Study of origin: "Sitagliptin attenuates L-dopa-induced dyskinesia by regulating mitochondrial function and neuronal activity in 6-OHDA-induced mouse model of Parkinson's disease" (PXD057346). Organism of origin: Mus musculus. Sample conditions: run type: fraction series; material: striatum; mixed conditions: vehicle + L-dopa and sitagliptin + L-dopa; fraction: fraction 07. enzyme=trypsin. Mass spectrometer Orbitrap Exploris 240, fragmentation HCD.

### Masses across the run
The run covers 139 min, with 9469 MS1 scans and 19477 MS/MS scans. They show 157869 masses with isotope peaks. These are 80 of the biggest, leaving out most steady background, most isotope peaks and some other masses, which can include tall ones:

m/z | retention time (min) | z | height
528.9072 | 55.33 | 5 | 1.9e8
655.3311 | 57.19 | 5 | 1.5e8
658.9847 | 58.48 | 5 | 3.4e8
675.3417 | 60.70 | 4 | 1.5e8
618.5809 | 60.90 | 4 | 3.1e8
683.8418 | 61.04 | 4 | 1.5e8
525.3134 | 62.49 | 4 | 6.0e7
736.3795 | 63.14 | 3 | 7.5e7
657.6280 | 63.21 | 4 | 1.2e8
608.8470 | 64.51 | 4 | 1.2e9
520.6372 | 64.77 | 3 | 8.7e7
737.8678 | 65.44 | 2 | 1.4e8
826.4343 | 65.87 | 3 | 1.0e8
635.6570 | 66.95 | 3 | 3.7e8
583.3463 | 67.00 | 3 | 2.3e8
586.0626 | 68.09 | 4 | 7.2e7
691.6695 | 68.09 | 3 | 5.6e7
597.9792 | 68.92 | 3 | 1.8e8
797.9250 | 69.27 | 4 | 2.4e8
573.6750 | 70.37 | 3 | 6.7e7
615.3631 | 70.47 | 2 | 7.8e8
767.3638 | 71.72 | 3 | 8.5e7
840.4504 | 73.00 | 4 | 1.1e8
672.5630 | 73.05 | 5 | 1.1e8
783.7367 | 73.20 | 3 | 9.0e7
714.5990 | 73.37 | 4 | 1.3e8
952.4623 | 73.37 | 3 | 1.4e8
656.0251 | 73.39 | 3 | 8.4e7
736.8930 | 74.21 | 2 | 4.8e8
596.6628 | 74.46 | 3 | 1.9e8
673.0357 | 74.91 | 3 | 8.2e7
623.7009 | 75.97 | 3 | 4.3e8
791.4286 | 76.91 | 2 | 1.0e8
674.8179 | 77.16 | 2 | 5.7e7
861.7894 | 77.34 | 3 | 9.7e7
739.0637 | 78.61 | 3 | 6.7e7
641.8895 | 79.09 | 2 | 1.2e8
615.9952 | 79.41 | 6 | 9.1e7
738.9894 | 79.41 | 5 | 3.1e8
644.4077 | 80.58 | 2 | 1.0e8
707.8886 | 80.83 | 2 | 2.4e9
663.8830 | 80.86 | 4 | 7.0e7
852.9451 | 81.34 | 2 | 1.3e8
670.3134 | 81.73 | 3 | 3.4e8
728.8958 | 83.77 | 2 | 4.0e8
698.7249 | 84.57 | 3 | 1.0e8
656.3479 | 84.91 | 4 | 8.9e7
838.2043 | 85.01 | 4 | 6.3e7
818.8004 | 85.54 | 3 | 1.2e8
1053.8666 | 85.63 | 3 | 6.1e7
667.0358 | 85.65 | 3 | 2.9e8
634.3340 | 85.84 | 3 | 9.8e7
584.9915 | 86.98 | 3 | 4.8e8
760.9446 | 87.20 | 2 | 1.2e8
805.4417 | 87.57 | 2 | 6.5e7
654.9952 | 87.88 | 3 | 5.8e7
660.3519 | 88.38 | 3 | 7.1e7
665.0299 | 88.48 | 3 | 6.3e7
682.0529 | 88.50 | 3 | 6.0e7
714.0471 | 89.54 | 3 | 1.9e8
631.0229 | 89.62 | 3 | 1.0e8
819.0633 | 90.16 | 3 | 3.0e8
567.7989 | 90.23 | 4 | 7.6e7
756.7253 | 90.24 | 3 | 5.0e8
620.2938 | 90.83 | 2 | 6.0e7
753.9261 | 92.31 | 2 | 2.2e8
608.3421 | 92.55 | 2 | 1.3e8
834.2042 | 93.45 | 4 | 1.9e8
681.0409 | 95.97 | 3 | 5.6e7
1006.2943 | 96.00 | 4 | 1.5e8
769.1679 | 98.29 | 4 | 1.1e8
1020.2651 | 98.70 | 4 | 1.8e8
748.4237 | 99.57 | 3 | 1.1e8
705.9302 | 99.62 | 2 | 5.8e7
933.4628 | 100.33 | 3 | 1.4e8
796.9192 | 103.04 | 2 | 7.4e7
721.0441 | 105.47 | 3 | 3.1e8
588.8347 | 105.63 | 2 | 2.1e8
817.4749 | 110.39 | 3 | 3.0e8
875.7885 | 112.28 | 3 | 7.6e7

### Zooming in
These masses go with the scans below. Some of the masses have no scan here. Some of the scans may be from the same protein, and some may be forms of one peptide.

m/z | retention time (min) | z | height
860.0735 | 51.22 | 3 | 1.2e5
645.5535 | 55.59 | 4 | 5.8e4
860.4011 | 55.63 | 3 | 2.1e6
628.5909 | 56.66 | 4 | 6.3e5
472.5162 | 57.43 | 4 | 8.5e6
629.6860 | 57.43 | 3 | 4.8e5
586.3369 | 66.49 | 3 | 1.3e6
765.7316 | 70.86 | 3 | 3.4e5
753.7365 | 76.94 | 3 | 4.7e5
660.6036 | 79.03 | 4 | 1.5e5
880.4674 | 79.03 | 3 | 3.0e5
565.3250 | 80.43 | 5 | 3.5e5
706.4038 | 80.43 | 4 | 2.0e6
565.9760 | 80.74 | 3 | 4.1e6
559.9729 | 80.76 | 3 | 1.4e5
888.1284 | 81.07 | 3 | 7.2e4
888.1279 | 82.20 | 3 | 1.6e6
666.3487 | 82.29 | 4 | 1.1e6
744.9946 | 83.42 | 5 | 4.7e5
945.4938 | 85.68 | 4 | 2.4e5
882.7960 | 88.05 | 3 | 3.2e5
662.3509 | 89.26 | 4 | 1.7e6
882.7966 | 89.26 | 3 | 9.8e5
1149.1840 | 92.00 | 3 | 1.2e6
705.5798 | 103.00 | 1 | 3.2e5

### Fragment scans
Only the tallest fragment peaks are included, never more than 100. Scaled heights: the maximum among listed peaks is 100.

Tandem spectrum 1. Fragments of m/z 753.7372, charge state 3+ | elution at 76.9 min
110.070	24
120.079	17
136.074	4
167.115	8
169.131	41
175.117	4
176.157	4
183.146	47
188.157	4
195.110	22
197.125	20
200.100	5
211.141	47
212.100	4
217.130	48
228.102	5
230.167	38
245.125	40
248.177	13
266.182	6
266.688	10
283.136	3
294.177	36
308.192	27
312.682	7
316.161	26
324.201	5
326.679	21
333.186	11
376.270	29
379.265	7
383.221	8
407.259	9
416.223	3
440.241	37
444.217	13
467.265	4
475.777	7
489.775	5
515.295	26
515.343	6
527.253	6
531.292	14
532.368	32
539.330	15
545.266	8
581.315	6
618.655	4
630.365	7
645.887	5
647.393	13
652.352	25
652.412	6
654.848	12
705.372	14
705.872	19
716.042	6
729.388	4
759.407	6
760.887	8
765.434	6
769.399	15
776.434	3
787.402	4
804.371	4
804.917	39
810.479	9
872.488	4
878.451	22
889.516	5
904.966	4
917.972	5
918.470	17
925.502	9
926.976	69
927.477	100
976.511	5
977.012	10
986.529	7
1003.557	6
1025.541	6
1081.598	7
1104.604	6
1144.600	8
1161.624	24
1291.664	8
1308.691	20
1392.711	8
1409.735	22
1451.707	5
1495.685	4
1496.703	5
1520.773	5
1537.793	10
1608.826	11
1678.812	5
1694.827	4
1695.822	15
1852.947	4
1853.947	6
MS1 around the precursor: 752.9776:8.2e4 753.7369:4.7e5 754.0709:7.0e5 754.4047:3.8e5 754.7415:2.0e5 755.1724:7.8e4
What each peak is: y1 +K(+229.16) at 376.270; y2 +R at 532.368; y2++ at 266.688; y3 +D at 647.393; y3++ at 324.201; y4 +E at 776.434; y5 +L at 889.516; y6 +N at 1003.557; y7 +T at 1104.604; y8 +G at 1161.624; y8++ at 581.315; y9 +F at 1308.691; y9++ at 654.848; y10 +T at 1409.735; y10++ at 705.372; y11 +Q at 1537.793; y11++ at 769.399; y12 +A at 1608.826; y12++ at 804.917; y13++ +F at 878.451; y14 +P at 1852.947; y14++ at 926.976; y15++ +V at 976.511; y17+++ +PP at 716.042; b2 +LP at 211.141; b3 +P at 308.192; b4 +V at 407.259; y2-NH3 at 515.343; y3-NH3 at 630.365; y4-NH3 at 759.407; y5-NH3 at 872.488; y6-NH3 at 986.529; y8-NH3 at 1144.600; y9-NH3 at 1291.664; y10-NH3 at 1392.711; y11-NH3 at 1520.773; y11-NH3++ at 760.887; y14-H2O++ at 917.972; y14-NH3++ at 918.470; a2 at 183.146; a4 at 379.265; int PP-CO at 167.115; int PV-CO at 169.131; int PP at 195.110; int PV at 197.125; int AQ at 200.100; int PF-CO at 217.130; int PF at 245.125; int PPV at 294.177; int PFA at 316.161; int PFAQ at 444.217; int PFAQT at 545.266; imm. F at 120.079; whole tag at 230.167; y10++ iso1 at 705.872; y14++ iso1 at 927.477; y15++ iso1 at 977.012; y14 iso1 at 1853.947
Candidate: LPPVPFAQTFGTNLEDRK(+229.16) [firm, 99%]
Protein: Microtubule-associated protein 2 (Map2, P20357)

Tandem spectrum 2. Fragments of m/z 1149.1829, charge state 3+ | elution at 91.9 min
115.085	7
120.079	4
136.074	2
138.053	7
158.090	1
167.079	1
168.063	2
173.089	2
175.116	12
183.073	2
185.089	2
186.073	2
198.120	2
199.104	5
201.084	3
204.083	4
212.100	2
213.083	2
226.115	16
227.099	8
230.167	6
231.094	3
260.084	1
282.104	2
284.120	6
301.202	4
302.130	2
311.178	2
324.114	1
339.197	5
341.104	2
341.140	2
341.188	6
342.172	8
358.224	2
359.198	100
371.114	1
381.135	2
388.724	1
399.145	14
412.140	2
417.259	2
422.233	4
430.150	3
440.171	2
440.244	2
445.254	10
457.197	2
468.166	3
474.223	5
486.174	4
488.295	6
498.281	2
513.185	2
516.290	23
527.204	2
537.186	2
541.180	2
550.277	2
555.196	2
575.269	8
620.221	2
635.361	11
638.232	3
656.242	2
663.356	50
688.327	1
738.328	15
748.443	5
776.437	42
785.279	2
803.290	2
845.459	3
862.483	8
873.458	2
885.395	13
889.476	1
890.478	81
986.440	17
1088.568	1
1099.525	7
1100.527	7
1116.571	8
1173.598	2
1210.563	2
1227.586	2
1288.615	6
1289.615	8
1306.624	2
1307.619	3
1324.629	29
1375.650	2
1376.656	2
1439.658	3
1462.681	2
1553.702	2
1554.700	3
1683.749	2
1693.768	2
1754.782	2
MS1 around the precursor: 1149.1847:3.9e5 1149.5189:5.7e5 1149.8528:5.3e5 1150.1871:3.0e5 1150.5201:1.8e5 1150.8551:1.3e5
What each peak is: y1 +R at 175.116; y3 +PS at 359.198; y4 +D at 474.223; y5 +T at 575.269; y6 +Y at 738.328; y7 +F at 885.395; y8 +T at 986.440; y9 +L at 1099.525; y10 +Q at 1227.586; y11 +P at 1324.629; y12 +D at 1439.658; y13 +N at 1553.702; b1 +(+229.16)-A at 301.202; b2 +G at 358.224; b3 +S at 445.254; b4 +A at 516.290; b5 +F at 663.356; b6 +L at 776.437; b7 +N at 890.478; b9 +PE at 1116.571; b10 +G at 1173.598; b11 +D at 1288.615; b12 +S at 1375.650; b13 +S at 1462.681; y1-NH3 at 158.090; y3-H2O at 341.188; y3-NH3 at 342.172; y4-NH3 at 457.197; y10-NH3 at 1210.563; y11-H2O at 1306.624; b4-H2O at 498.281; b7-NH3 at 873.458; a3 at 417.259; a4 at 488.295; a5 at 635.361; a6 at 748.443; a7 at 862.483; int PS-H2O at 167.079; int EA-CO at 173.089; int EA-H2O at 183.073; int PS at 185.089; int PQ-CO at 198.120; int PE-CO at 199.104; int EA at 201.084; int NP at 212.100; int DP at 213.083; int PQ at 226.115; int PE at 227.099; int TE at 231.094; int GDS at 260.084; int PEG at 284.120; int TEA at 302.130; int PQL at 339.197; int NPE at 341.140; int PEGD at 399.145; int AEND at 430.150; int PQLT at 440.244; int PEGDS at 486.174; int FYTD at 527.204; imm. F at 120.079; imm. Y at 136.074; whole tag at 230.167; y9 iso1 at 1100.527; b11 iso1 at 1289.615; y11-H2O iso1 at 1307.619; b12 iso1 at 1376.656; y13 iso1 at 1554.700
Candidate: (+229.16)-AGSAFLNPEGDSSTEAENDPQLTFYTDPSR [firm, 99%]
Protein: Astrotactin-1 (Astn1, Q61137)

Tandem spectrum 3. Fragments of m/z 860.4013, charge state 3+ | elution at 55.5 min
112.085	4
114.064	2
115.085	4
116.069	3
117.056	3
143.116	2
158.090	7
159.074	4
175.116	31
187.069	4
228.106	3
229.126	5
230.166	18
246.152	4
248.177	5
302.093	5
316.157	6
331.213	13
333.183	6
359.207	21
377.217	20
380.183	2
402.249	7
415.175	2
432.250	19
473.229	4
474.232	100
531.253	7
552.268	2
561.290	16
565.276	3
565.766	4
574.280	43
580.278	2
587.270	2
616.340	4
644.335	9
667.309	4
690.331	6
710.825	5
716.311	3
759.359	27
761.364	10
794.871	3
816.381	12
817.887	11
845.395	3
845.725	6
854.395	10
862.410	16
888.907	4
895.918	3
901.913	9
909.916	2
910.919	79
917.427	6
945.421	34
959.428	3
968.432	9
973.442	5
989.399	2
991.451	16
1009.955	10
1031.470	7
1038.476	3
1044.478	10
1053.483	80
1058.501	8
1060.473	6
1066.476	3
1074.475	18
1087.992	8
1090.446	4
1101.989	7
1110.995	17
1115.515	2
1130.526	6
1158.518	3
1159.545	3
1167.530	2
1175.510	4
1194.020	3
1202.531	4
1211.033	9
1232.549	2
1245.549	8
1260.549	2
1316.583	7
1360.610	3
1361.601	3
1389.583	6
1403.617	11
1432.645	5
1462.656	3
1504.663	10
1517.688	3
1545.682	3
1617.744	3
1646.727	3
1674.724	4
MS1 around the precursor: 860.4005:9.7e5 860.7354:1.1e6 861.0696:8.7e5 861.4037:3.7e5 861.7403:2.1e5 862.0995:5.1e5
What each peak is: y1 +R at 175.116; y2 +A at 246.152; y3 +S at 333.183; y4 +V at 432.250; y5 +E at 561.290; y6 +E at 690.331; y7 +A at 761.364; y8 +T at 862.410; y9 +E at 991.451; y10++ +R at 574.280; y12++ +AD at 667.309; y13++ +S at 710.825; y15++ +LT at 817.887; y17++ +GE at 910.919; y18++ +N(+0.98) at 968.432; y20++ +GI at 1053.483; y21++ +N(+0.98) at 1110.995; b1 +(+229.16)-E at 359.207; b2 +N(+0.98) at 474.232; b3 +G at 531.253; b4 +I at 644.335; b5 +N(+0.98) at 759.359; b6 +G at 816.381; b7 +E at 945.421; b8 +L at 1058.501; b9 +T at 1159.545; b12 +SAD at 1432.645; b13++ +R at 794.871; b15++ +ET at 909.916; b17++ +AE at 1009.955; b18++ +E at 1074.475; b20++ +VS at 1167.530; y1-NH3 at 158.090; y2-NH3 at 229.126; y3-NH3 at 316.157; y9-H2O at 973.442; y10-NH3 at 1130.526; y10-H2O++ at 565.276; y10-NH3++ at 565.766; y11-NH3 at 1245.549; y12-NH3 at 1316.583; y13-NH3 at 1403.617; y14-NH3 at 1504.663; y15-NH3 at 1617.744; y17-H2O++ at 901.913; y18-H2O++ at 959.428; y20-H2O++ at 1044.478; y21-H2O++ at 1101.989; b20-H2O++ at 1158.518; a1 at 331.213; a4 at 616.340; a7 at 917.427; p-H2O+++ at 854.395; int SA at 159.074; int GE at 187.069; int N(+0.98)GE at 302.093; int IN(+0.98)GE at 415.175; imm. R-NH3 at 112.085; whole tag at 230.166
Candidate: (+229.16)-EN(+0.98)GIN(+0.98)GELTSADRETAEEVSAR [firm, 99%]
Protein: Microtubule-associated protein 2 (Map2, P20357)

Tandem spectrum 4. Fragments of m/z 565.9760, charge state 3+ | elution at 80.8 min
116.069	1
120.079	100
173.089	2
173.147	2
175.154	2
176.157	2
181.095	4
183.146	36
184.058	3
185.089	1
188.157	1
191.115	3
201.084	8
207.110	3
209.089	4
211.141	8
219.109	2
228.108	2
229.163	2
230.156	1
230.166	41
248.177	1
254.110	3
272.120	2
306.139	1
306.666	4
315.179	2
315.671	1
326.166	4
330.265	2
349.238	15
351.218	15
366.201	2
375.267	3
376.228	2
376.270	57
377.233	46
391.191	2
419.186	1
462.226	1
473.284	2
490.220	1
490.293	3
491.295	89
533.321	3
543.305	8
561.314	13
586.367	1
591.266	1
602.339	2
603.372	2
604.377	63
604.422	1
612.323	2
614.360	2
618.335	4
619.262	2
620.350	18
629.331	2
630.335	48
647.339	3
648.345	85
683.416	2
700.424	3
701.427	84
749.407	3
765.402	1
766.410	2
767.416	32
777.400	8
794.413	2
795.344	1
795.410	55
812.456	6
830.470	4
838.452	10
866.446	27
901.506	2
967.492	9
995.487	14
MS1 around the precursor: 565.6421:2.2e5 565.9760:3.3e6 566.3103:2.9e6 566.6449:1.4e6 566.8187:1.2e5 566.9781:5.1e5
What each peak is: y1 +K(+229.16) at 376.270; y2 +D at 491.295; y3 +L at 604.377; y4 +P at 701.427; y4++ at 351.218; y5 +E at 830.470; y6 +A at 901.506; b1 +(+229.16)-F at 377.233; b3 +PS at 561.314; b4 +S at 648.345; b5 +F at 795.410; b6 +A at 866.446; b7 +E at 995.487; y2-H2O at 473.284; y3-H2O at 586.367; y4-H2O at 683.416; y5-H2O at 812.456; b3-H2O at 543.305; b4-H2O at 630.335; b5-H2O at 777.400; a1 at 349.238; a3 at 533.321; a4 at 620.350; a5 at 767.416; a6 at 838.452; a7 at 967.492; int AE-CO at 173.089; int PL-CO at 183.146; int PS at 185.089; int FA-CO at 191.115; int AE at 201.084; int PL at 211.141; int FA at 219.109; int PSS-H2O at 254.110; int PSS at 272.120; int SFA at 306.139; int PLD at 326.166; int PSSF at 419.186; int PSSFA at 490.220; int PSSFAE at 619.262; imm. F at 120.079; whole tag at 230.166
Candidate: (+229.16)-FPSSFAEPLDK(+229.16) [firm, 99%]
Protein: Microtubule-associated protein 2 (Map2, P20357)

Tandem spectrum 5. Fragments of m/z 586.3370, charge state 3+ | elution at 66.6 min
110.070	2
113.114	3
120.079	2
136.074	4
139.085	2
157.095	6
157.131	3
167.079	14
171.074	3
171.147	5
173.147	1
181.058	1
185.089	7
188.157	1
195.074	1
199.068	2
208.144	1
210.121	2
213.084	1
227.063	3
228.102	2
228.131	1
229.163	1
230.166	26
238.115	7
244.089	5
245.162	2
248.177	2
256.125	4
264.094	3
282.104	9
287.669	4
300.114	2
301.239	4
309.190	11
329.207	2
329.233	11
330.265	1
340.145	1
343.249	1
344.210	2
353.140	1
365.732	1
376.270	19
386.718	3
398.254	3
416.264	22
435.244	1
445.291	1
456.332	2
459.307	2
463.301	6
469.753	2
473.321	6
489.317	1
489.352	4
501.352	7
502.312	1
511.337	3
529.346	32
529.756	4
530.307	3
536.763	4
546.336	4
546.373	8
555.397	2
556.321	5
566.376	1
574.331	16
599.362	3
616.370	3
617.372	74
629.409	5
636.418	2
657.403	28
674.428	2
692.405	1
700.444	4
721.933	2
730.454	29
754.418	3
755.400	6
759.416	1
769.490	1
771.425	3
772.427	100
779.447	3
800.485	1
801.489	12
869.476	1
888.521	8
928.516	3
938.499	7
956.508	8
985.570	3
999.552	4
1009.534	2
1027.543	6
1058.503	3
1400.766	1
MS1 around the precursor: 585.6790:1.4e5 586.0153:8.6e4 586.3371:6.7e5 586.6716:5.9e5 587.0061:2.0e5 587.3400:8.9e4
What each peak is: y1 +K(+229.16) at 376.270; y2 +S at 463.301; y3 +T(-18.01) at 546.336; y4 +A at 617.372; y4++ at 309.190; y5 +L at 730.454; y5++ at 365.732; y6 +A at 801.489; y7 +S at 888.521; y8 +P at 985.570; b1 +(+229.16)-V at 329.233; b2 +S at 416.264; b3 +L at 529.346; b4 +Q at 657.403; b5 +D at 772.427; b6 +P at 869.476; b7 +S at 956.508; b8 +A at 1027.543; y2-H2O at 445.291; y4-H2O at 599.362; b2-H2O at 398.254; b3-H2O at 511.337; b5-H2O at 754.418; b5-NH3 at 755.400; b7-H2O at 938.499; b8-H2O at 1009.534; a1 at 301.239; a3 at 501.352; a4 at 629.409; a7 at 928.516; a8 at 999.552; int PS-CO at 157.095; int PS-H2O at 167.079; int T(-18.01)S at 171.074; int PS at 185.089; int DP at 213.084; int PSA-H2O at 238.115; int QD at 244.089; int PSA at 256.125; int DPS-H2O at 282.104; int DPS at 300.114; whole tag at 230.166
Candidate: (+229.16)-VSLQDPSALAT(-18.01)SK(+229.16) [good, 85%]
Protein: Microtubule-associated protein 2 (Map2, P20357)

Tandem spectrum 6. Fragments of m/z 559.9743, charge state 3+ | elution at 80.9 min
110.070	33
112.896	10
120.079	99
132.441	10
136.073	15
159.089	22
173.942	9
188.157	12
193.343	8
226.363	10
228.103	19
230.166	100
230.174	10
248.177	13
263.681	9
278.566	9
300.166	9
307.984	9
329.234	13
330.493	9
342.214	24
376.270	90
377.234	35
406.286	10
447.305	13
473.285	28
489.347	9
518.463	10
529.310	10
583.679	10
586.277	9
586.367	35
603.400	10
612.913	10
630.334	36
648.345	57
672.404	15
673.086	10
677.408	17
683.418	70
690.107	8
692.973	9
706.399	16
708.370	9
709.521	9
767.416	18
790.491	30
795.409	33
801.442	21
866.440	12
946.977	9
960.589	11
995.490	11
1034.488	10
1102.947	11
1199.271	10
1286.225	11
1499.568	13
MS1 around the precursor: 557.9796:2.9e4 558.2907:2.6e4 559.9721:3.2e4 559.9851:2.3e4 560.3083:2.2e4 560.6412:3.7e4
Compared with scan 4, this peptide measures about 18.01 Da lighter. The peaks in common include scan 4's b1, b4, b5, b6, b7 and y1. Moved by the same mass, divided by the ion's charge: scan 4's y2 to 473.285, y3 to 586.367, y4 to 683.418, y4++ to 342.214.
What each peak is: y1 +K(+229.16) at 376.270; y2 +D(-18.01) at 473.285; y3 +L at 586.367; y4 +P at 683.418; y4++ at 342.214; b1 +(+229.16)-F at 377.234; b4 +PSS at 648.345; b5 +F at 795.409; b6 +A at 866.440; b7 +E at 995.490; b4-H2O at 630.334; a5 at 767.416; imm. F at 120.079; whole tag at 230.166
Candidate: (+229.16)-FPSSFAEPLD(-18.01)K(+229.16) [good, 90%]
Protein: Microtubule-associated protein 2 (Map2, P20357)

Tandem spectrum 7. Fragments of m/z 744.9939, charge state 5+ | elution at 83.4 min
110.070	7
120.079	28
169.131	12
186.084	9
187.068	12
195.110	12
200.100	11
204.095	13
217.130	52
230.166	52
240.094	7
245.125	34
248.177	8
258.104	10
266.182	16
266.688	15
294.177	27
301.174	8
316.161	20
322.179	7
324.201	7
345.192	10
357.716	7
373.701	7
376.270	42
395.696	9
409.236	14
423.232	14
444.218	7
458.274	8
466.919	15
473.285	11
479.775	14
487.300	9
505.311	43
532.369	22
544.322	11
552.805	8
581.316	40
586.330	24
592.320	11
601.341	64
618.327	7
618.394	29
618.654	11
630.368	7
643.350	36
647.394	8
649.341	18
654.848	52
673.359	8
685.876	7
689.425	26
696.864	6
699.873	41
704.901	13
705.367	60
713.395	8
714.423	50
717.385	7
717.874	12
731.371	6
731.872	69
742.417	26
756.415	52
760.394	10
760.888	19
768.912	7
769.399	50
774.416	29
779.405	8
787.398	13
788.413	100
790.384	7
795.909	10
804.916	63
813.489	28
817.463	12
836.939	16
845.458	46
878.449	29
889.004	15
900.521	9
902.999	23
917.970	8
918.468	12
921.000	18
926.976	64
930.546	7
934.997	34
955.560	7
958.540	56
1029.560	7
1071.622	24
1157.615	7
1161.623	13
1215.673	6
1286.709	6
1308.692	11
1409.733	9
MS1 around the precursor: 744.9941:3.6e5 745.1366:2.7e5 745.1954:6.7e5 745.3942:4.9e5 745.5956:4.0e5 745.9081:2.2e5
Relative to scan 1, this peptide measures about 1461.74 Da heavier. The peaks in common include scan 1's y9, y9++, y10, y10++, y11++, y12++, y13++ and y14++.
What each peak is: y1 +K(+229.16) at 376.270; y2 +R at 532.369; y2++ at 266.688; y3 +D at 647.394; y3++ at 324.201; y7++ at 552.805; y8 +G at 1161.623; y8++ at 581.316; y9 +F at 1308.692; y9++ at 654.848; y10 +T at 1409.733; y10++ at 705.367; y11++ +Q at 769.399; y12++ +A at 804.916; y13++ +F at 878.449; y14++ +P at 926.976; b1 +(+229.16)-D at 345.192; b2 +L at 458.274; b3 +Q at 586.330; b4 +G at 643.350; b5 +M(+15.99) at 790.384; b9++ at 731.872; b10++ +L at 788.413; b11++ +P at 836.939; b13++ +PV at 934.997; y3-NH3 at 630.368; y10-NH3++ at 696.864; y11-H2O++ at 760.394; y11-NH3++ at 760.888; y12-H2O++ at 795.909; y14-H2O++ at 917.970; y14-NH3++ at 918.468; b10-H2O++ at 779.405; int PPV at 294.177; int PFA at 316.161; int PFAQ at 444.218; int GEK(+229.16) at 544.322; int EGEK(+229.16) at 673.359; imm. F at 120.079; whole tag at 230.166
Candidate: (+229.16)-DLQGM(+15.99)EGEK(+229.16)LPPVPFAQTFGTNLEDRK(+229.16) [firm, 99%]
Protein: Microtubule-associated protein 2 (Map2, P20357)

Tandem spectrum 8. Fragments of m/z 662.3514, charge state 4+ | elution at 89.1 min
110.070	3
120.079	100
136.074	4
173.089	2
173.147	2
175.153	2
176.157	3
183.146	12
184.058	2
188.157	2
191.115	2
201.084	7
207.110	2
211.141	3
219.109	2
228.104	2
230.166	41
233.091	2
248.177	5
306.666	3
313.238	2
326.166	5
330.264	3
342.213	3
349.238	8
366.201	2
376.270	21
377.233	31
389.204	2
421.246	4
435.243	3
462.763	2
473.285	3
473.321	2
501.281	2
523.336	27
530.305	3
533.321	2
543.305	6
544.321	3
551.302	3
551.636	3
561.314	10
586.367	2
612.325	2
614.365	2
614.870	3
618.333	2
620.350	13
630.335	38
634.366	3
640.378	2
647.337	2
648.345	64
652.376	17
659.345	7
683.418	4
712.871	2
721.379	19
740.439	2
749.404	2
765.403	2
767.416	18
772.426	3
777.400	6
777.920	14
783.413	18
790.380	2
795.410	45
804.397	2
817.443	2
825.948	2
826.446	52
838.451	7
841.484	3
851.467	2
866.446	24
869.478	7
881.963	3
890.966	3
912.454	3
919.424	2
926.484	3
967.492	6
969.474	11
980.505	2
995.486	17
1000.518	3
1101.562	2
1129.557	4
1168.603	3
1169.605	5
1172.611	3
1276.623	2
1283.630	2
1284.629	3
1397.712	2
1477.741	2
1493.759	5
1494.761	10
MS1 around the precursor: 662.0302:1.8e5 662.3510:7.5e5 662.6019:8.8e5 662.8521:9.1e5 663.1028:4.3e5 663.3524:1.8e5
Relative to scan 4, the neutral mass is about 950.47 Da heavier. Recurring here: that scan's b1, b3, b4, b5, b6, b7 and y1. Shifted by that mass, divided by the ion's charge: that scan's y4++ to 826.446 (y10++ here).
What each peak is: y1 +K(+229.16) at 376.270; y2 +F at 523.336; y3 +E at 652.376; y4 +M at 783.413; y5 +E at 912.454; y6 +G at 969.474; y8++ +DK(+229.16) at 721.379; y9++ +L at 777.920; y10++ +P at 826.446; y10+++ at 551.302; y11++ +E at 890.966; y12++ +A at 926.484; b1 +(+229.16)-F at 377.233; b3 +PS at 561.314; b4 +S at 648.345; b5 +F at 795.410; b6 +A at 866.446; b7 +E at 995.486; y3-H2O at 634.366; y4-H2O at 765.403; y8-NH3++ at 712.871; y10-H2O++ at 817.443; y11-H2O++ at 881.963; b3-H2O at 543.305; b4-H2O at 630.335; b5-H2O at 777.400; a1 at 349.238; a3 at 533.321; a4 at 620.350; a5 at 767.416; a6 at 838.451; a7 at 967.492; int AE-CO at 173.089; int PL-CO at 183.146; int FA-CO at 191.115; int AE at 201.084; int PL at 211.141; int FA at 219.109; int PLD at 326.166; int DK(+229.16) at 473.285; int DK(+229.16)G at 530.305; int K(+229.16)GE at 544.321; int LDK(+229.16) at 586.367; int DK(+229.16)GE at 659.345; int PLDK(+229.16) at 683.418; int PLDK(+229.16)G at 740.439; int PLDK(+229.16)GE at 869.478; imm. F at 120.079; whole tag at 230.166; y10+++ iso1 at 551.636
Candidate: (+229.16)-FPSSFAEPLDK(+229.16)GEMEFK(+229.16) [firm, 99%]
Protein: Microtubule-associated protein 2 (Map2, P20357)

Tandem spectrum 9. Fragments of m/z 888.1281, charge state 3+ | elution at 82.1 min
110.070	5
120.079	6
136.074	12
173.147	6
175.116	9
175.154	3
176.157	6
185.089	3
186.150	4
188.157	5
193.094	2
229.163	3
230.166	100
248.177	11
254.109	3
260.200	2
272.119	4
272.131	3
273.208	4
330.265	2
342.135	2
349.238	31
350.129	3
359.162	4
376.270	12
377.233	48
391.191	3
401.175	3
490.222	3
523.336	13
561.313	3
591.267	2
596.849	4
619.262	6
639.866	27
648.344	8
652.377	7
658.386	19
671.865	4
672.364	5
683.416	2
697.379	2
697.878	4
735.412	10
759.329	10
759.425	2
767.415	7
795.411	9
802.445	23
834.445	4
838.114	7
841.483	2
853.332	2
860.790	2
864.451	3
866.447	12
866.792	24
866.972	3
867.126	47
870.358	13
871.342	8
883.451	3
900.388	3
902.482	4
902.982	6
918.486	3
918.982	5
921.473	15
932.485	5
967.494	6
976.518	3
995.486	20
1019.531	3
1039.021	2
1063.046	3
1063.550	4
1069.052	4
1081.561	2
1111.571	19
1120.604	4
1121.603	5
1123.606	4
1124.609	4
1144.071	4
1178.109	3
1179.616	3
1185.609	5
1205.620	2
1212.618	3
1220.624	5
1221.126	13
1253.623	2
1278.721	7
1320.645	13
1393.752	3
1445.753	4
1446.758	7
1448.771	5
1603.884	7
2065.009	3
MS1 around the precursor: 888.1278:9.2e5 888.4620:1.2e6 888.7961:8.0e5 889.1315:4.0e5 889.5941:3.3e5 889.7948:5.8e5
Relative to scan 8, the neutral mass is about 15.99 Da heavier. Shared peaks include that scan's b3, b4, b5, b6, b7, y1, y2 and y3. Shifted by that mass, divided by the ion's charge: that scan's y10++ to 834.445.
What each peak is: y1 +K(+229.16) at 376.270; y2 +F at 523.336; y3 +E at 652.377; y7++ at 671.865; y10++ +PLD at 834.445; b1 +(+229.16)-F at 377.233; b3 +PS at 561.313; b4 +S at 648.344; b5 +F at 795.411; b6 +A at 866.447; b7 +E at 995.486; b9 +PL at 1205.620; b10 +D at 1320.645; b13++ +K(+229.16)GE at 932.485; y4-CH4SO at 735.412; y5-CH4SO at 864.451; y6-CH4SO at 921.473; y7-CH4SO at 1278.721; y7-CH4SO++ at 639.866; y8-CH4SO at 1393.752; y10-CH4SO at 1603.884; y10-CH4SO++ at 802.445; a1 at 349.238; a5 at 767.415; a7 at 967.494; p-CH4SO+++ at 866.792; int PSS-H2O at 254.109; int PSS at 272.119; int PSSFA at 490.222; int PSSFAE at 619.262; int PLDK(+229.16) at 683.416; imm. F at 120.079; whole tag at 230.166; y7++ iso1 at 672.364; p-CH4SO+++ iso1 at 867.126
Candidate: (+229.16)-FPSSFAEPLDK(+229.16)GEM(+15.99)EFK(+229.16) [firm, 99%]
Protein: Microtubule-associated protein 2 (Map2, P20357)

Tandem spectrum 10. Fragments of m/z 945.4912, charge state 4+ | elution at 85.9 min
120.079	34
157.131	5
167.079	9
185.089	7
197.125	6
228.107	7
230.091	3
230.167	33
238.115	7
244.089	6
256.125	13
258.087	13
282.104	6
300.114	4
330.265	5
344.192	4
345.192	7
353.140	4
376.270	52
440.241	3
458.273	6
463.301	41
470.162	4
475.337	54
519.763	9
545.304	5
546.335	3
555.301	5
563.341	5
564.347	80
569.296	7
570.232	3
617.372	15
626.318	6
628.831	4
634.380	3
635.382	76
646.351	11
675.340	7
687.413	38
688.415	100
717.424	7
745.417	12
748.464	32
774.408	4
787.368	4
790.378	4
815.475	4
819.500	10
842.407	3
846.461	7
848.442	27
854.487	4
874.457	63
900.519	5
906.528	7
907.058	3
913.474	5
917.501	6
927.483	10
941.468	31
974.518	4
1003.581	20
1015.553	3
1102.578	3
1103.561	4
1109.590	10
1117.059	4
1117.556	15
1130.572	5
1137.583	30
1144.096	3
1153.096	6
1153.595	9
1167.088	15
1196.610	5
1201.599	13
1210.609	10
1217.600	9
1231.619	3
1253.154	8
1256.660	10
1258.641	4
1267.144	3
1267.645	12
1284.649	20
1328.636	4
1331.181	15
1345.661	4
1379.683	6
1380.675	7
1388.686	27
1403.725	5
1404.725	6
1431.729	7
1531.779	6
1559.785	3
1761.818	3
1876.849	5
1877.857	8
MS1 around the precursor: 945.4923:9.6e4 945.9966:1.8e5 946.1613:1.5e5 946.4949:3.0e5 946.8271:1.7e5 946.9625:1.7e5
What each peak is: y1 +K(+229.16) at 376.270; y2 +S at 463.301; y3 +T at 564.347; y4 +A at 635.382; y5 +L at 748.464; y6 +A at 819.500; y7 +S at 906.528; y8 +P at 1003.581; b6 at 626.318; b9 +PFA at 941.468; b10++ +P at 519.763; b11 +V at 1137.583; b11++ at 569.296; b12 +F at 1284.649; b13 +F at 1431.729; b14 +Q at 1559.785; b16 +SD at 1761.818; b17 +D at 1876.849; b18++ +K(+229.16) at 1117.556; b19++ +V at 1167.088; b20++ +S at 1210.609; b21++ +L at 1267.144; b22++ +Q at 1331.181; b23++ +D at 1388.686; y3-H2O at 546.335; y4-H2O at 617.372; b20-H2O++ at 1201.599; b21-NH3++ at 1258.641; b23-H2O++ at 1379.683; a9 at 913.474; a11 at 1109.590; a12 at 1256.660; a13 at 1403.725; a14 at 1531.779; int PS-H2O at 167.079; int PS at 185.089; int PV at 197.125; int PSA-H2O at 238.115; int QD at 244.089; int PSA at 256.125; int DPS-H2O at 282.104; int DPS at 300.114; int PVF at 344.192; int PSALA at 440.241; int SDDK(+229.16) at 675.340; imm. F at 120.079; whole tag at 230.167; a13 iso1 at 1404.725; b17 iso1 at 1877.857
Candidate: VSEGPRPFAPVFFQSDDK(+229.16)VSLQDPSALATSK(+229.16) [firm, 99%]
Protein: Microtubule-associated protein 2 (Map2, P20357)

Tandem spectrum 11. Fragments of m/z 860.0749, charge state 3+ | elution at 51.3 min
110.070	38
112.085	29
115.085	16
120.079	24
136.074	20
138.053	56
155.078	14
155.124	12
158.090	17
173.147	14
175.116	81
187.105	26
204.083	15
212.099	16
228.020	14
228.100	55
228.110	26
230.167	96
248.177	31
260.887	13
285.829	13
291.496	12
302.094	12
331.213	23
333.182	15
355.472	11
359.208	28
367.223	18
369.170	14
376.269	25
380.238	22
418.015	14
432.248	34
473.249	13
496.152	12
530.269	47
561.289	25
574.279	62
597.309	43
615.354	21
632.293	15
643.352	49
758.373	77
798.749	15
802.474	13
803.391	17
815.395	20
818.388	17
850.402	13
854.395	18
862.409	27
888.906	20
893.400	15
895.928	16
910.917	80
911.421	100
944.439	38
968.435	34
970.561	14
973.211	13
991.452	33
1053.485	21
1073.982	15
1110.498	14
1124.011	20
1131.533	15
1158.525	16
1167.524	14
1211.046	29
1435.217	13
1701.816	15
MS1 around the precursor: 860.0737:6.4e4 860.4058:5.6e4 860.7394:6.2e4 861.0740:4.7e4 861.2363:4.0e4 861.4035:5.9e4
Compared with scan 3, the neutral mass is about 0.98 Da lighter. Recurring here: scan 3's y4, y5, y8, y9, y10++, y17++, y18++ and y20++. Shifted by that mass: that scan's b2 to 473.249, b3 to 530.269, b4 to 643.352, b5 to 758.373, b6 to 815.395.
What each peak is: y1 +R at 175.116; y3 +SA at 333.182; y4 +V at 432.248; y5 +E at 561.289; y8 +TAE at 862.409; y9 +E at 991.452; y10++ +R at 574.279; y17++ at 910.917; y18++ +N(+0.98) at 968.435; y20++ +GI at 1053.485; y21++ +N at 1110.498; b1 +(+229.16)-E at 359.208; b2 +N at 473.249; b3 +G at 530.269; b4 +I at 643.352; b5 +N(+0.98) at 758.373; b6 +G at 815.395; b7 +E at 944.439; b18++ at 1073.982; y1-NH3 at 158.090; b20-NH3++ at 1158.525; a1 at 331.213; a4 at 615.354; p-NH3+++ at 854.395; int N(+0.98)GE at 302.094; imm. R-NH3 at 112.085; whole tag at 230.167; y17++ iso1 at 911.421
Candidate: (+229.16)-ENGIN(+0.98)GELTSADRETAEEVSAR [firm, 99%]
Protein: Microtubule-associated protein 2 (Map2, P20357)

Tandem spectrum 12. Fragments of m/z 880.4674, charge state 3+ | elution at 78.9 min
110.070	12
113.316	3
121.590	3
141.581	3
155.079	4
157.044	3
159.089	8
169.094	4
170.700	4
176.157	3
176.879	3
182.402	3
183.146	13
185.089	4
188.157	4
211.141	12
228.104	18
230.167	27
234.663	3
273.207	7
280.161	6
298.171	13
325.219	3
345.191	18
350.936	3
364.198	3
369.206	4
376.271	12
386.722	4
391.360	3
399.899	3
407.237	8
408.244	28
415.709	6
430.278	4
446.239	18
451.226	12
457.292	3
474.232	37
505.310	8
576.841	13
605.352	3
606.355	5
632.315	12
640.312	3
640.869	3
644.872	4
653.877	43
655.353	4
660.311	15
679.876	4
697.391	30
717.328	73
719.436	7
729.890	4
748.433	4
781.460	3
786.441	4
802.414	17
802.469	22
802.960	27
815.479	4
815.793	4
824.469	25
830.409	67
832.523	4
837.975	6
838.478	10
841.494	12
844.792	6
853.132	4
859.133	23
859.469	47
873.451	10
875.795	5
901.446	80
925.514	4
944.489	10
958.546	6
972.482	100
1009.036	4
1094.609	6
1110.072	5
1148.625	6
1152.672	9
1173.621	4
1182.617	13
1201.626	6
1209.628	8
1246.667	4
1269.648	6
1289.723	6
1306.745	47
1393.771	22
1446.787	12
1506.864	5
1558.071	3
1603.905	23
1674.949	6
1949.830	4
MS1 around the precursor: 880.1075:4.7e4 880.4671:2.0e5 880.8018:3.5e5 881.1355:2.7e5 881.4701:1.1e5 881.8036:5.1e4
What each peak is: y1 +K(+229.16) at 376.271; y2 +E at 505.310; b1 +(+229.16)-D at 345.191; b2 +E at 474.232; b3 +W at 660.311; b4 +G at 717.328; b5 +L at 830.409; b6 +A at 901.446; b7 +A at 972.482; b9 +PI at 1182.617; b10 +S at 1269.648; y5-CH4SO at 841.494; y8-CH4SO at 1152.672; y10-CH4SO at 1306.745; y11-CH4SO at 1393.771; y12-CH4SO at 1506.864; y13-CH4SO at 1603.905; y14-CH4SO at 1674.949; a2 at 446.239; a3 at 632.315; a5 at 802.414; a6 at 873.451; a7 at 944.489; p-CH4SO+++ at 859.133; int PIS-H2O at 280.161; int PIS at 298.171; int APIS at 369.206; imm. W at 159.089; whole tag at 230.167; p-CH4SO+++ iso1 at 859.469
Candidate: (+229.16)-DEWGLAAPISPGPLTPM(+15.99)REK(+229.16) [firm, 99%]
Protein: Microtubule-associated protein 2 (Map2, P20357)

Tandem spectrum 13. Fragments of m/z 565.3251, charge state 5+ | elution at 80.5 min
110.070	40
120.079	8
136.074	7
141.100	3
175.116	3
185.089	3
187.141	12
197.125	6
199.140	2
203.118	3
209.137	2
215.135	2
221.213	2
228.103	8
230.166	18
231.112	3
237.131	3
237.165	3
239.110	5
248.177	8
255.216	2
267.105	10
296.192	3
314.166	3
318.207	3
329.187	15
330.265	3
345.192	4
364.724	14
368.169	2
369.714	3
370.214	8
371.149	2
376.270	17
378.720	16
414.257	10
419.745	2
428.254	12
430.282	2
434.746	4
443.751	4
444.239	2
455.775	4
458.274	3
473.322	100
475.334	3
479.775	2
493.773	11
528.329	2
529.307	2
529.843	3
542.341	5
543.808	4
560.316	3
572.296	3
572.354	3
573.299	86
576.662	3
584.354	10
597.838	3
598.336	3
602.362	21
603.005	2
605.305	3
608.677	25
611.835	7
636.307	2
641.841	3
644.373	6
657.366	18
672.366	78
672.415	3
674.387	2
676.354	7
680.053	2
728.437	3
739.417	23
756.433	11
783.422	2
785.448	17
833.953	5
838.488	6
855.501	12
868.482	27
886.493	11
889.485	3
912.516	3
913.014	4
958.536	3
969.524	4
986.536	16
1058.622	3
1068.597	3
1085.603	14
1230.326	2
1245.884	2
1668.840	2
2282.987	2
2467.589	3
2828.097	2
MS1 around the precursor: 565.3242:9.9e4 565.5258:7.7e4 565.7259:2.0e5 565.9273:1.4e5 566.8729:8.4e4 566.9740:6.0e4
What each peak is: y1 +K(+229.16) at 376.270; y2 +P at 473.322; y2++ at 237.165; y3 +E at 602.362; y4 +H at 739.417; y4++ at 370.214; y5 +V at 838.488; y5++ at 419.745; y6 +M at 969.524; y7 +V at 1068.597; y9++ +DV at 641.841; y12++ +PSK(+229.16) at 912.516; y12+++ at 608.677; y14+++ +TI at 680.053; b1 +(+229.16)-D at 345.192; b2 +L at 458.274; b3 +D at 573.299; b4 +V at 672.366; b5 +I at 785.448; b6 +T at 886.493; y3-H2O at 584.354; b6-H2O at 868.482; a2 at 430.282; a4 at 644.373; int PS at 185.089; int IT-CO at 187.141; int IT-H2O at 197.125; int VV at 199.140; int VM-CO at 203.118; int VH-CO at 209.137; int IT at 215.135; int VM at 231.112; int VH at 237.131; int HE-CO at 239.110; int HE at 267.105; int DVV at 314.166; int MVH at 368.169; int PSK(+229.16) at 542.341; int SK(+229.16)D at 560.316; int K(+229.16)DV at 572.354; int PSK(+229.16)D at 657.366; int PSK(+229.16)DV at 756.433; int PSK(+229.16)DVV at 855.501; imm. H at 110.070; whole tag at 230.166; y12++ iso1 at 913.014
Candidate: (+229.16)-DLDVITIPSK(+229.16)DVVMVHEPK(+229.16) [firm, 99%]
Protein: Kinesin-like protein KIF2A (Kif2a, P28740)

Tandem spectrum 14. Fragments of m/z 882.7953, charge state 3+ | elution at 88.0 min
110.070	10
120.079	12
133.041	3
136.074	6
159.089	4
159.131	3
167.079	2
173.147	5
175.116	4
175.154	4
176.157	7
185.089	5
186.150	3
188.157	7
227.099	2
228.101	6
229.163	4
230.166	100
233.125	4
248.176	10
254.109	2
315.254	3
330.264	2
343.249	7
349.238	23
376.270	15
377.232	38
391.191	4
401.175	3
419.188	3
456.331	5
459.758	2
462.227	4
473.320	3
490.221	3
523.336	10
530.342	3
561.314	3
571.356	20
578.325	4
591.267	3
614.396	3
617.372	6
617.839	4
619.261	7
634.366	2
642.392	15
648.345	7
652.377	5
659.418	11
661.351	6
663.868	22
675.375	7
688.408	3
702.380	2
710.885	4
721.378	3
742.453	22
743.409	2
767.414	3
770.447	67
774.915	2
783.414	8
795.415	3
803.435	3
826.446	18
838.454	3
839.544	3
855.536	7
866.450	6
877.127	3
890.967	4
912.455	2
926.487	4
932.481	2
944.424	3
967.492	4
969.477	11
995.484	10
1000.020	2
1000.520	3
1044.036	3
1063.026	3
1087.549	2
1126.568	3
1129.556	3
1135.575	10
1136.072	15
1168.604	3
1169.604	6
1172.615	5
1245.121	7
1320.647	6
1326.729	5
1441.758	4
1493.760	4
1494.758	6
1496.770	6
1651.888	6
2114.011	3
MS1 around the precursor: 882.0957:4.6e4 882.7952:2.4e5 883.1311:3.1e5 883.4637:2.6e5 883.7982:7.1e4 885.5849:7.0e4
The same neutral mass as scan 8, at another charge. Recurring here: scan 8's y3, y4, y5, y6, y8++, y10++, y11++ and y12++.
What each peak is: y1 +K(+229.16) at 376.270; y2 +F at 523.336; y3 +E at 652.377; y4 +M at 783.414; y5 +E at 912.455; y6 +G at 969.477; y7 +K(+229.16) at 1326.729; y7++ at 663.868; y8 +D at 1441.758; y8++ at 721.378; y10 +PL at 1651.888; y10++ at 826.446; y11++ +E at 890.967; y12++ +A at 926.487; y13++ +F at 1000.020; y16++ +PSS at 1135.575; b1 +(+229.16)-F at 377.232; b3 +PS at 561.314; b4 +S at 648.345; b5 +F at 795.415; b6 +A at 866.450; b7 +E at 995.484; b10 +PLD at 1320.647; b13++ +K(+229.16)GE at 932.481; y3-H2O at 634.366; y16-H2O++ at 1126.568; a1 at 349.238; a5 at 767.414; a6 at 838.454; a7 at 967.492; p-NH3+++ at 877.127; int PSSF at 419.188; int PSSFA at 490.221; int PSSFAE at 619.261; imm. F at 120.079; whole tag at 230.166; y13++ iso1 at 1000.520; y16++ iso1 at 1136.072
Candidate: (+229.16)-FPSSFAEPLDK(+229.16)GEMEFK(+229.16) [firm, 99%]
Protein: Microtubule-associated protein 2 (Map2, P20357)

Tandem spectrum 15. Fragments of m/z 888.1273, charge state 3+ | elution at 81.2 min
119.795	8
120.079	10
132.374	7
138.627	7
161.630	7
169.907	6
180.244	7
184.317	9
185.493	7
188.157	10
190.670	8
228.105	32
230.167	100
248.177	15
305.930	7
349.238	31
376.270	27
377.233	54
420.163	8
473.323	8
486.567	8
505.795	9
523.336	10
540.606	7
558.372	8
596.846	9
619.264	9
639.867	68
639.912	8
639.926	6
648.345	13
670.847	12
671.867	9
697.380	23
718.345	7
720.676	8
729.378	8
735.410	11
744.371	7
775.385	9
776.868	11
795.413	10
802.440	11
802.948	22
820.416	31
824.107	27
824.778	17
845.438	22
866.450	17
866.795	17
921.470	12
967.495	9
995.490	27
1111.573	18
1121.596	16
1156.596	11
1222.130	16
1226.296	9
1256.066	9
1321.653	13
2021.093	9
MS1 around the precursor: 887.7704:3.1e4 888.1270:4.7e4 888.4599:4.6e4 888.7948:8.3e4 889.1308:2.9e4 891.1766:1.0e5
Same precursor as scan 9. The peaks in common include that scan's b1, b4, b5, b6, b7, y1, y2 and y7++.
What each peak is: y1 +K(+229.16) at 376.270; y2 +F at 523.336; y7++ at 671.867; y8++ +D at 729.378; b1 +(+229.16)-F at 377.233; b4 +PSS at 648.345; b5 +F at 795.413; b6 +A at 866.450; b7 +E at 995.490; y4-CH4SO at 735.410; y6-CH4SO at 921.470; y7-CH4SO++ at 639.867; y8-CH4SO++ at 697.380; a1 at 349.238; a7 at 967.495; p-CH4SO+++ at 866.795; int PSSFAE at 619.264; imm. F at 120.079; whole tag at 230.167
Candidate: (+229.16)-FPSSFAEPLDK(+229.16)GEM(+15.99)EFK(+229.16) [firm, 99%]
Protein: Microtubule-associated protein 2 (Map2, P20357)

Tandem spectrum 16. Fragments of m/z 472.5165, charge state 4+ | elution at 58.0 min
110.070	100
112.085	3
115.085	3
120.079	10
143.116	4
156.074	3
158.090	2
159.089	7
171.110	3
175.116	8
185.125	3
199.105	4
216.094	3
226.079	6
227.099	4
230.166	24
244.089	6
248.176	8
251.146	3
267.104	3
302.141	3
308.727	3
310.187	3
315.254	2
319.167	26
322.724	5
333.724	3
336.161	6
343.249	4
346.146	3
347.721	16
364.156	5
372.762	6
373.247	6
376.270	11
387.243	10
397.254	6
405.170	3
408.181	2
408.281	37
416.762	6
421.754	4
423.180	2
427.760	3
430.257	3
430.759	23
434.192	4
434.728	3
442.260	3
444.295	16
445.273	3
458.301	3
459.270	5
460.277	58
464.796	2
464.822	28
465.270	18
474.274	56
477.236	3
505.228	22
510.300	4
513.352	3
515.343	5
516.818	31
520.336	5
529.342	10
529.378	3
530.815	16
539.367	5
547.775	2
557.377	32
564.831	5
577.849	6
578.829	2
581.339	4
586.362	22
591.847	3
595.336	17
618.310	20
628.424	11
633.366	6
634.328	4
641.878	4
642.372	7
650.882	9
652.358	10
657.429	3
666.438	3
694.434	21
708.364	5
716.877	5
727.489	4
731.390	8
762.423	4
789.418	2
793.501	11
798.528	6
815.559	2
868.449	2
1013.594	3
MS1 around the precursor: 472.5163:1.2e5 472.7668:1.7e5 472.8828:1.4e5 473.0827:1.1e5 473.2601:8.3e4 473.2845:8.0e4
What each peak is: y1 +R at 175.116; y3 +GS at 319.167; y4 +D at 434.192; y5 +A at 505.228; y6 +I at 618.310; y7 +L at 731.390; y8 +H at 868.449; y8++ at 434.728; y10++ +PE at 547.775; b1 +(+229.16)-I at 343.249; b2 +T at 444.295; b3 +L at 557.377; b4 +H at 694.434; b4++ at 347.721; b5 +V at 793.501; b5++ at 397.254; b7++ +PE at 510.300; b8++ +H at 578.829; y1-NH3 at 158.090; y3-NH3 at 302.141; b3-H2O at 539.367; a1 at 315.254; a3 at 529.378; a4 at 666.438; int ADG at 244.089; int PEH-H2O at 346.146; int PEH at 364.156; int PEHL at 477.236; imm. H at 110.070; imm. R-NH3 at 112.085; whole tag at 230.166
Candidate: (+229.16)-ITLHVPEHLIADGSR [firm, 99%]
Protein: Astrotactin-1 (Astn1, Q61137)

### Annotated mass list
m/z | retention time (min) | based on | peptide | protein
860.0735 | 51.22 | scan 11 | (+229.16)-ENGIN(+0.98)GELTSADRETAEEVSAR | Map2
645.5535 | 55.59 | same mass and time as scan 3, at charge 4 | (+229.16)-EN(+0.98)GIN(+0.98)GELTSADRETAEEVSAR | Map2
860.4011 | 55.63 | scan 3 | (+229.16)-EN(+0.98)GIN(+0.98)GELTSADRETAEEVSAR | Map2
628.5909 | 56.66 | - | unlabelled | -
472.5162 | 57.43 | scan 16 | (+229.16)-ITLHVPEHLIADGSR | Astn1
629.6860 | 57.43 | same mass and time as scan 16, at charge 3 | (+229.16)-ITLHVPEHLIADGSR | Astn1
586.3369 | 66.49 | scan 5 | (+229.16)-VSLQDPSALAT(-18.01)SK(+229.16) | Map2
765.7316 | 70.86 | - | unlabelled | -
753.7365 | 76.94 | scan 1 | LPPVPFAQTFGTNLEDRK(+229.16) | Map2
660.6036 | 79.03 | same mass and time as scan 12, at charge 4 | (+229.16)-DEWGLAAPISPGPLTPM(+15.99)REK(+229.16) | Map2
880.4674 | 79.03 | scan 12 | (+229.16)-DEWGLAAPISPGPLTPM(+15.99)REK(+229.16) | Map2
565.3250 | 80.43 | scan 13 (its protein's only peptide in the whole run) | (+229.16)-DLDVITIPSK(+229.16)DVVMVHEPK(+229.16) | Kif2a (rests on one peptide)
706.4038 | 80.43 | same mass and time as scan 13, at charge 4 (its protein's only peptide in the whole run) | (+229.16)-DLDVITIPSK(+229.16)DVVMVHEPK(+229.16) | Kif2a (rests on one peptide)
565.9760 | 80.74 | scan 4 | (+229.16)-FPSSFAEPLDK(+229.16) | Map2
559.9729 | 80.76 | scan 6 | (+229.16)-FPSSFAEPLD(-18.01)K(+229.16) | Map2
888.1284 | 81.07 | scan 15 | (+229.16)-FPSSFAEPLDK(+229.16)GEM(+15.99)EFK(+229.16) | Map2
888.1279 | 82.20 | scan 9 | (+229.16)-FPSSFAEPLDK(+229.16)GEM(+15.99)EFK(+229.16) | Map2
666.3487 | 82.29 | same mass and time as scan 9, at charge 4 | (+229.16)-FPSSFAEPLDK(+229.16)GEM(+15.99)EFK(+229.16) | Map2
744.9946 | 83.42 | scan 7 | (+229.16)-DLQGM(+15.99)EGEK(+229.16)LPPVPFAQTFGTNLEDRK(+229.16) | Map2
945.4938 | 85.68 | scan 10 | VSEGPRPFAPVFFQSDDK(+229.16)VSLQDPSALATSK(+229.16) | Map2
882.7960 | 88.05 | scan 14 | (+229.16)-FPSSFAEPLDK(+229.16)GEMEFK(+229.16) | Map2
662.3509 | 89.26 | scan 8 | (+229.16)-FPSSFAEPLDK(+229.16)GEMEFK(+229.16) | Map2
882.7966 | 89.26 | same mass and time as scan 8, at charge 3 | (+229.16)-FPSSFAEPLDK(+229.16)GEMEFK(+229.16) | Map2
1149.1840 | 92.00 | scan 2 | (+229.16)-AGSAFLNPEGDSSTEAENDPQLTFYTDPSR | Astn1
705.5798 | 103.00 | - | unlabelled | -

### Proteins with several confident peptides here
- Scans 1, 3, 4, 5, 6, 7, 8, 9, 10, 11, 12, 14 and 15: 8 peptides of Microtubule-associated protein 2 (Map2, P20357). These scans cover residues 72-93, 167-183, 210-236, 274-293 and 332-362 of its 1828 residues.
- Scans 2 and 16: 2 peptides of Astrotactin-1 (Astn1, Q61137). These scans cover residues 338-367 and 412-426 of its 1302 residues.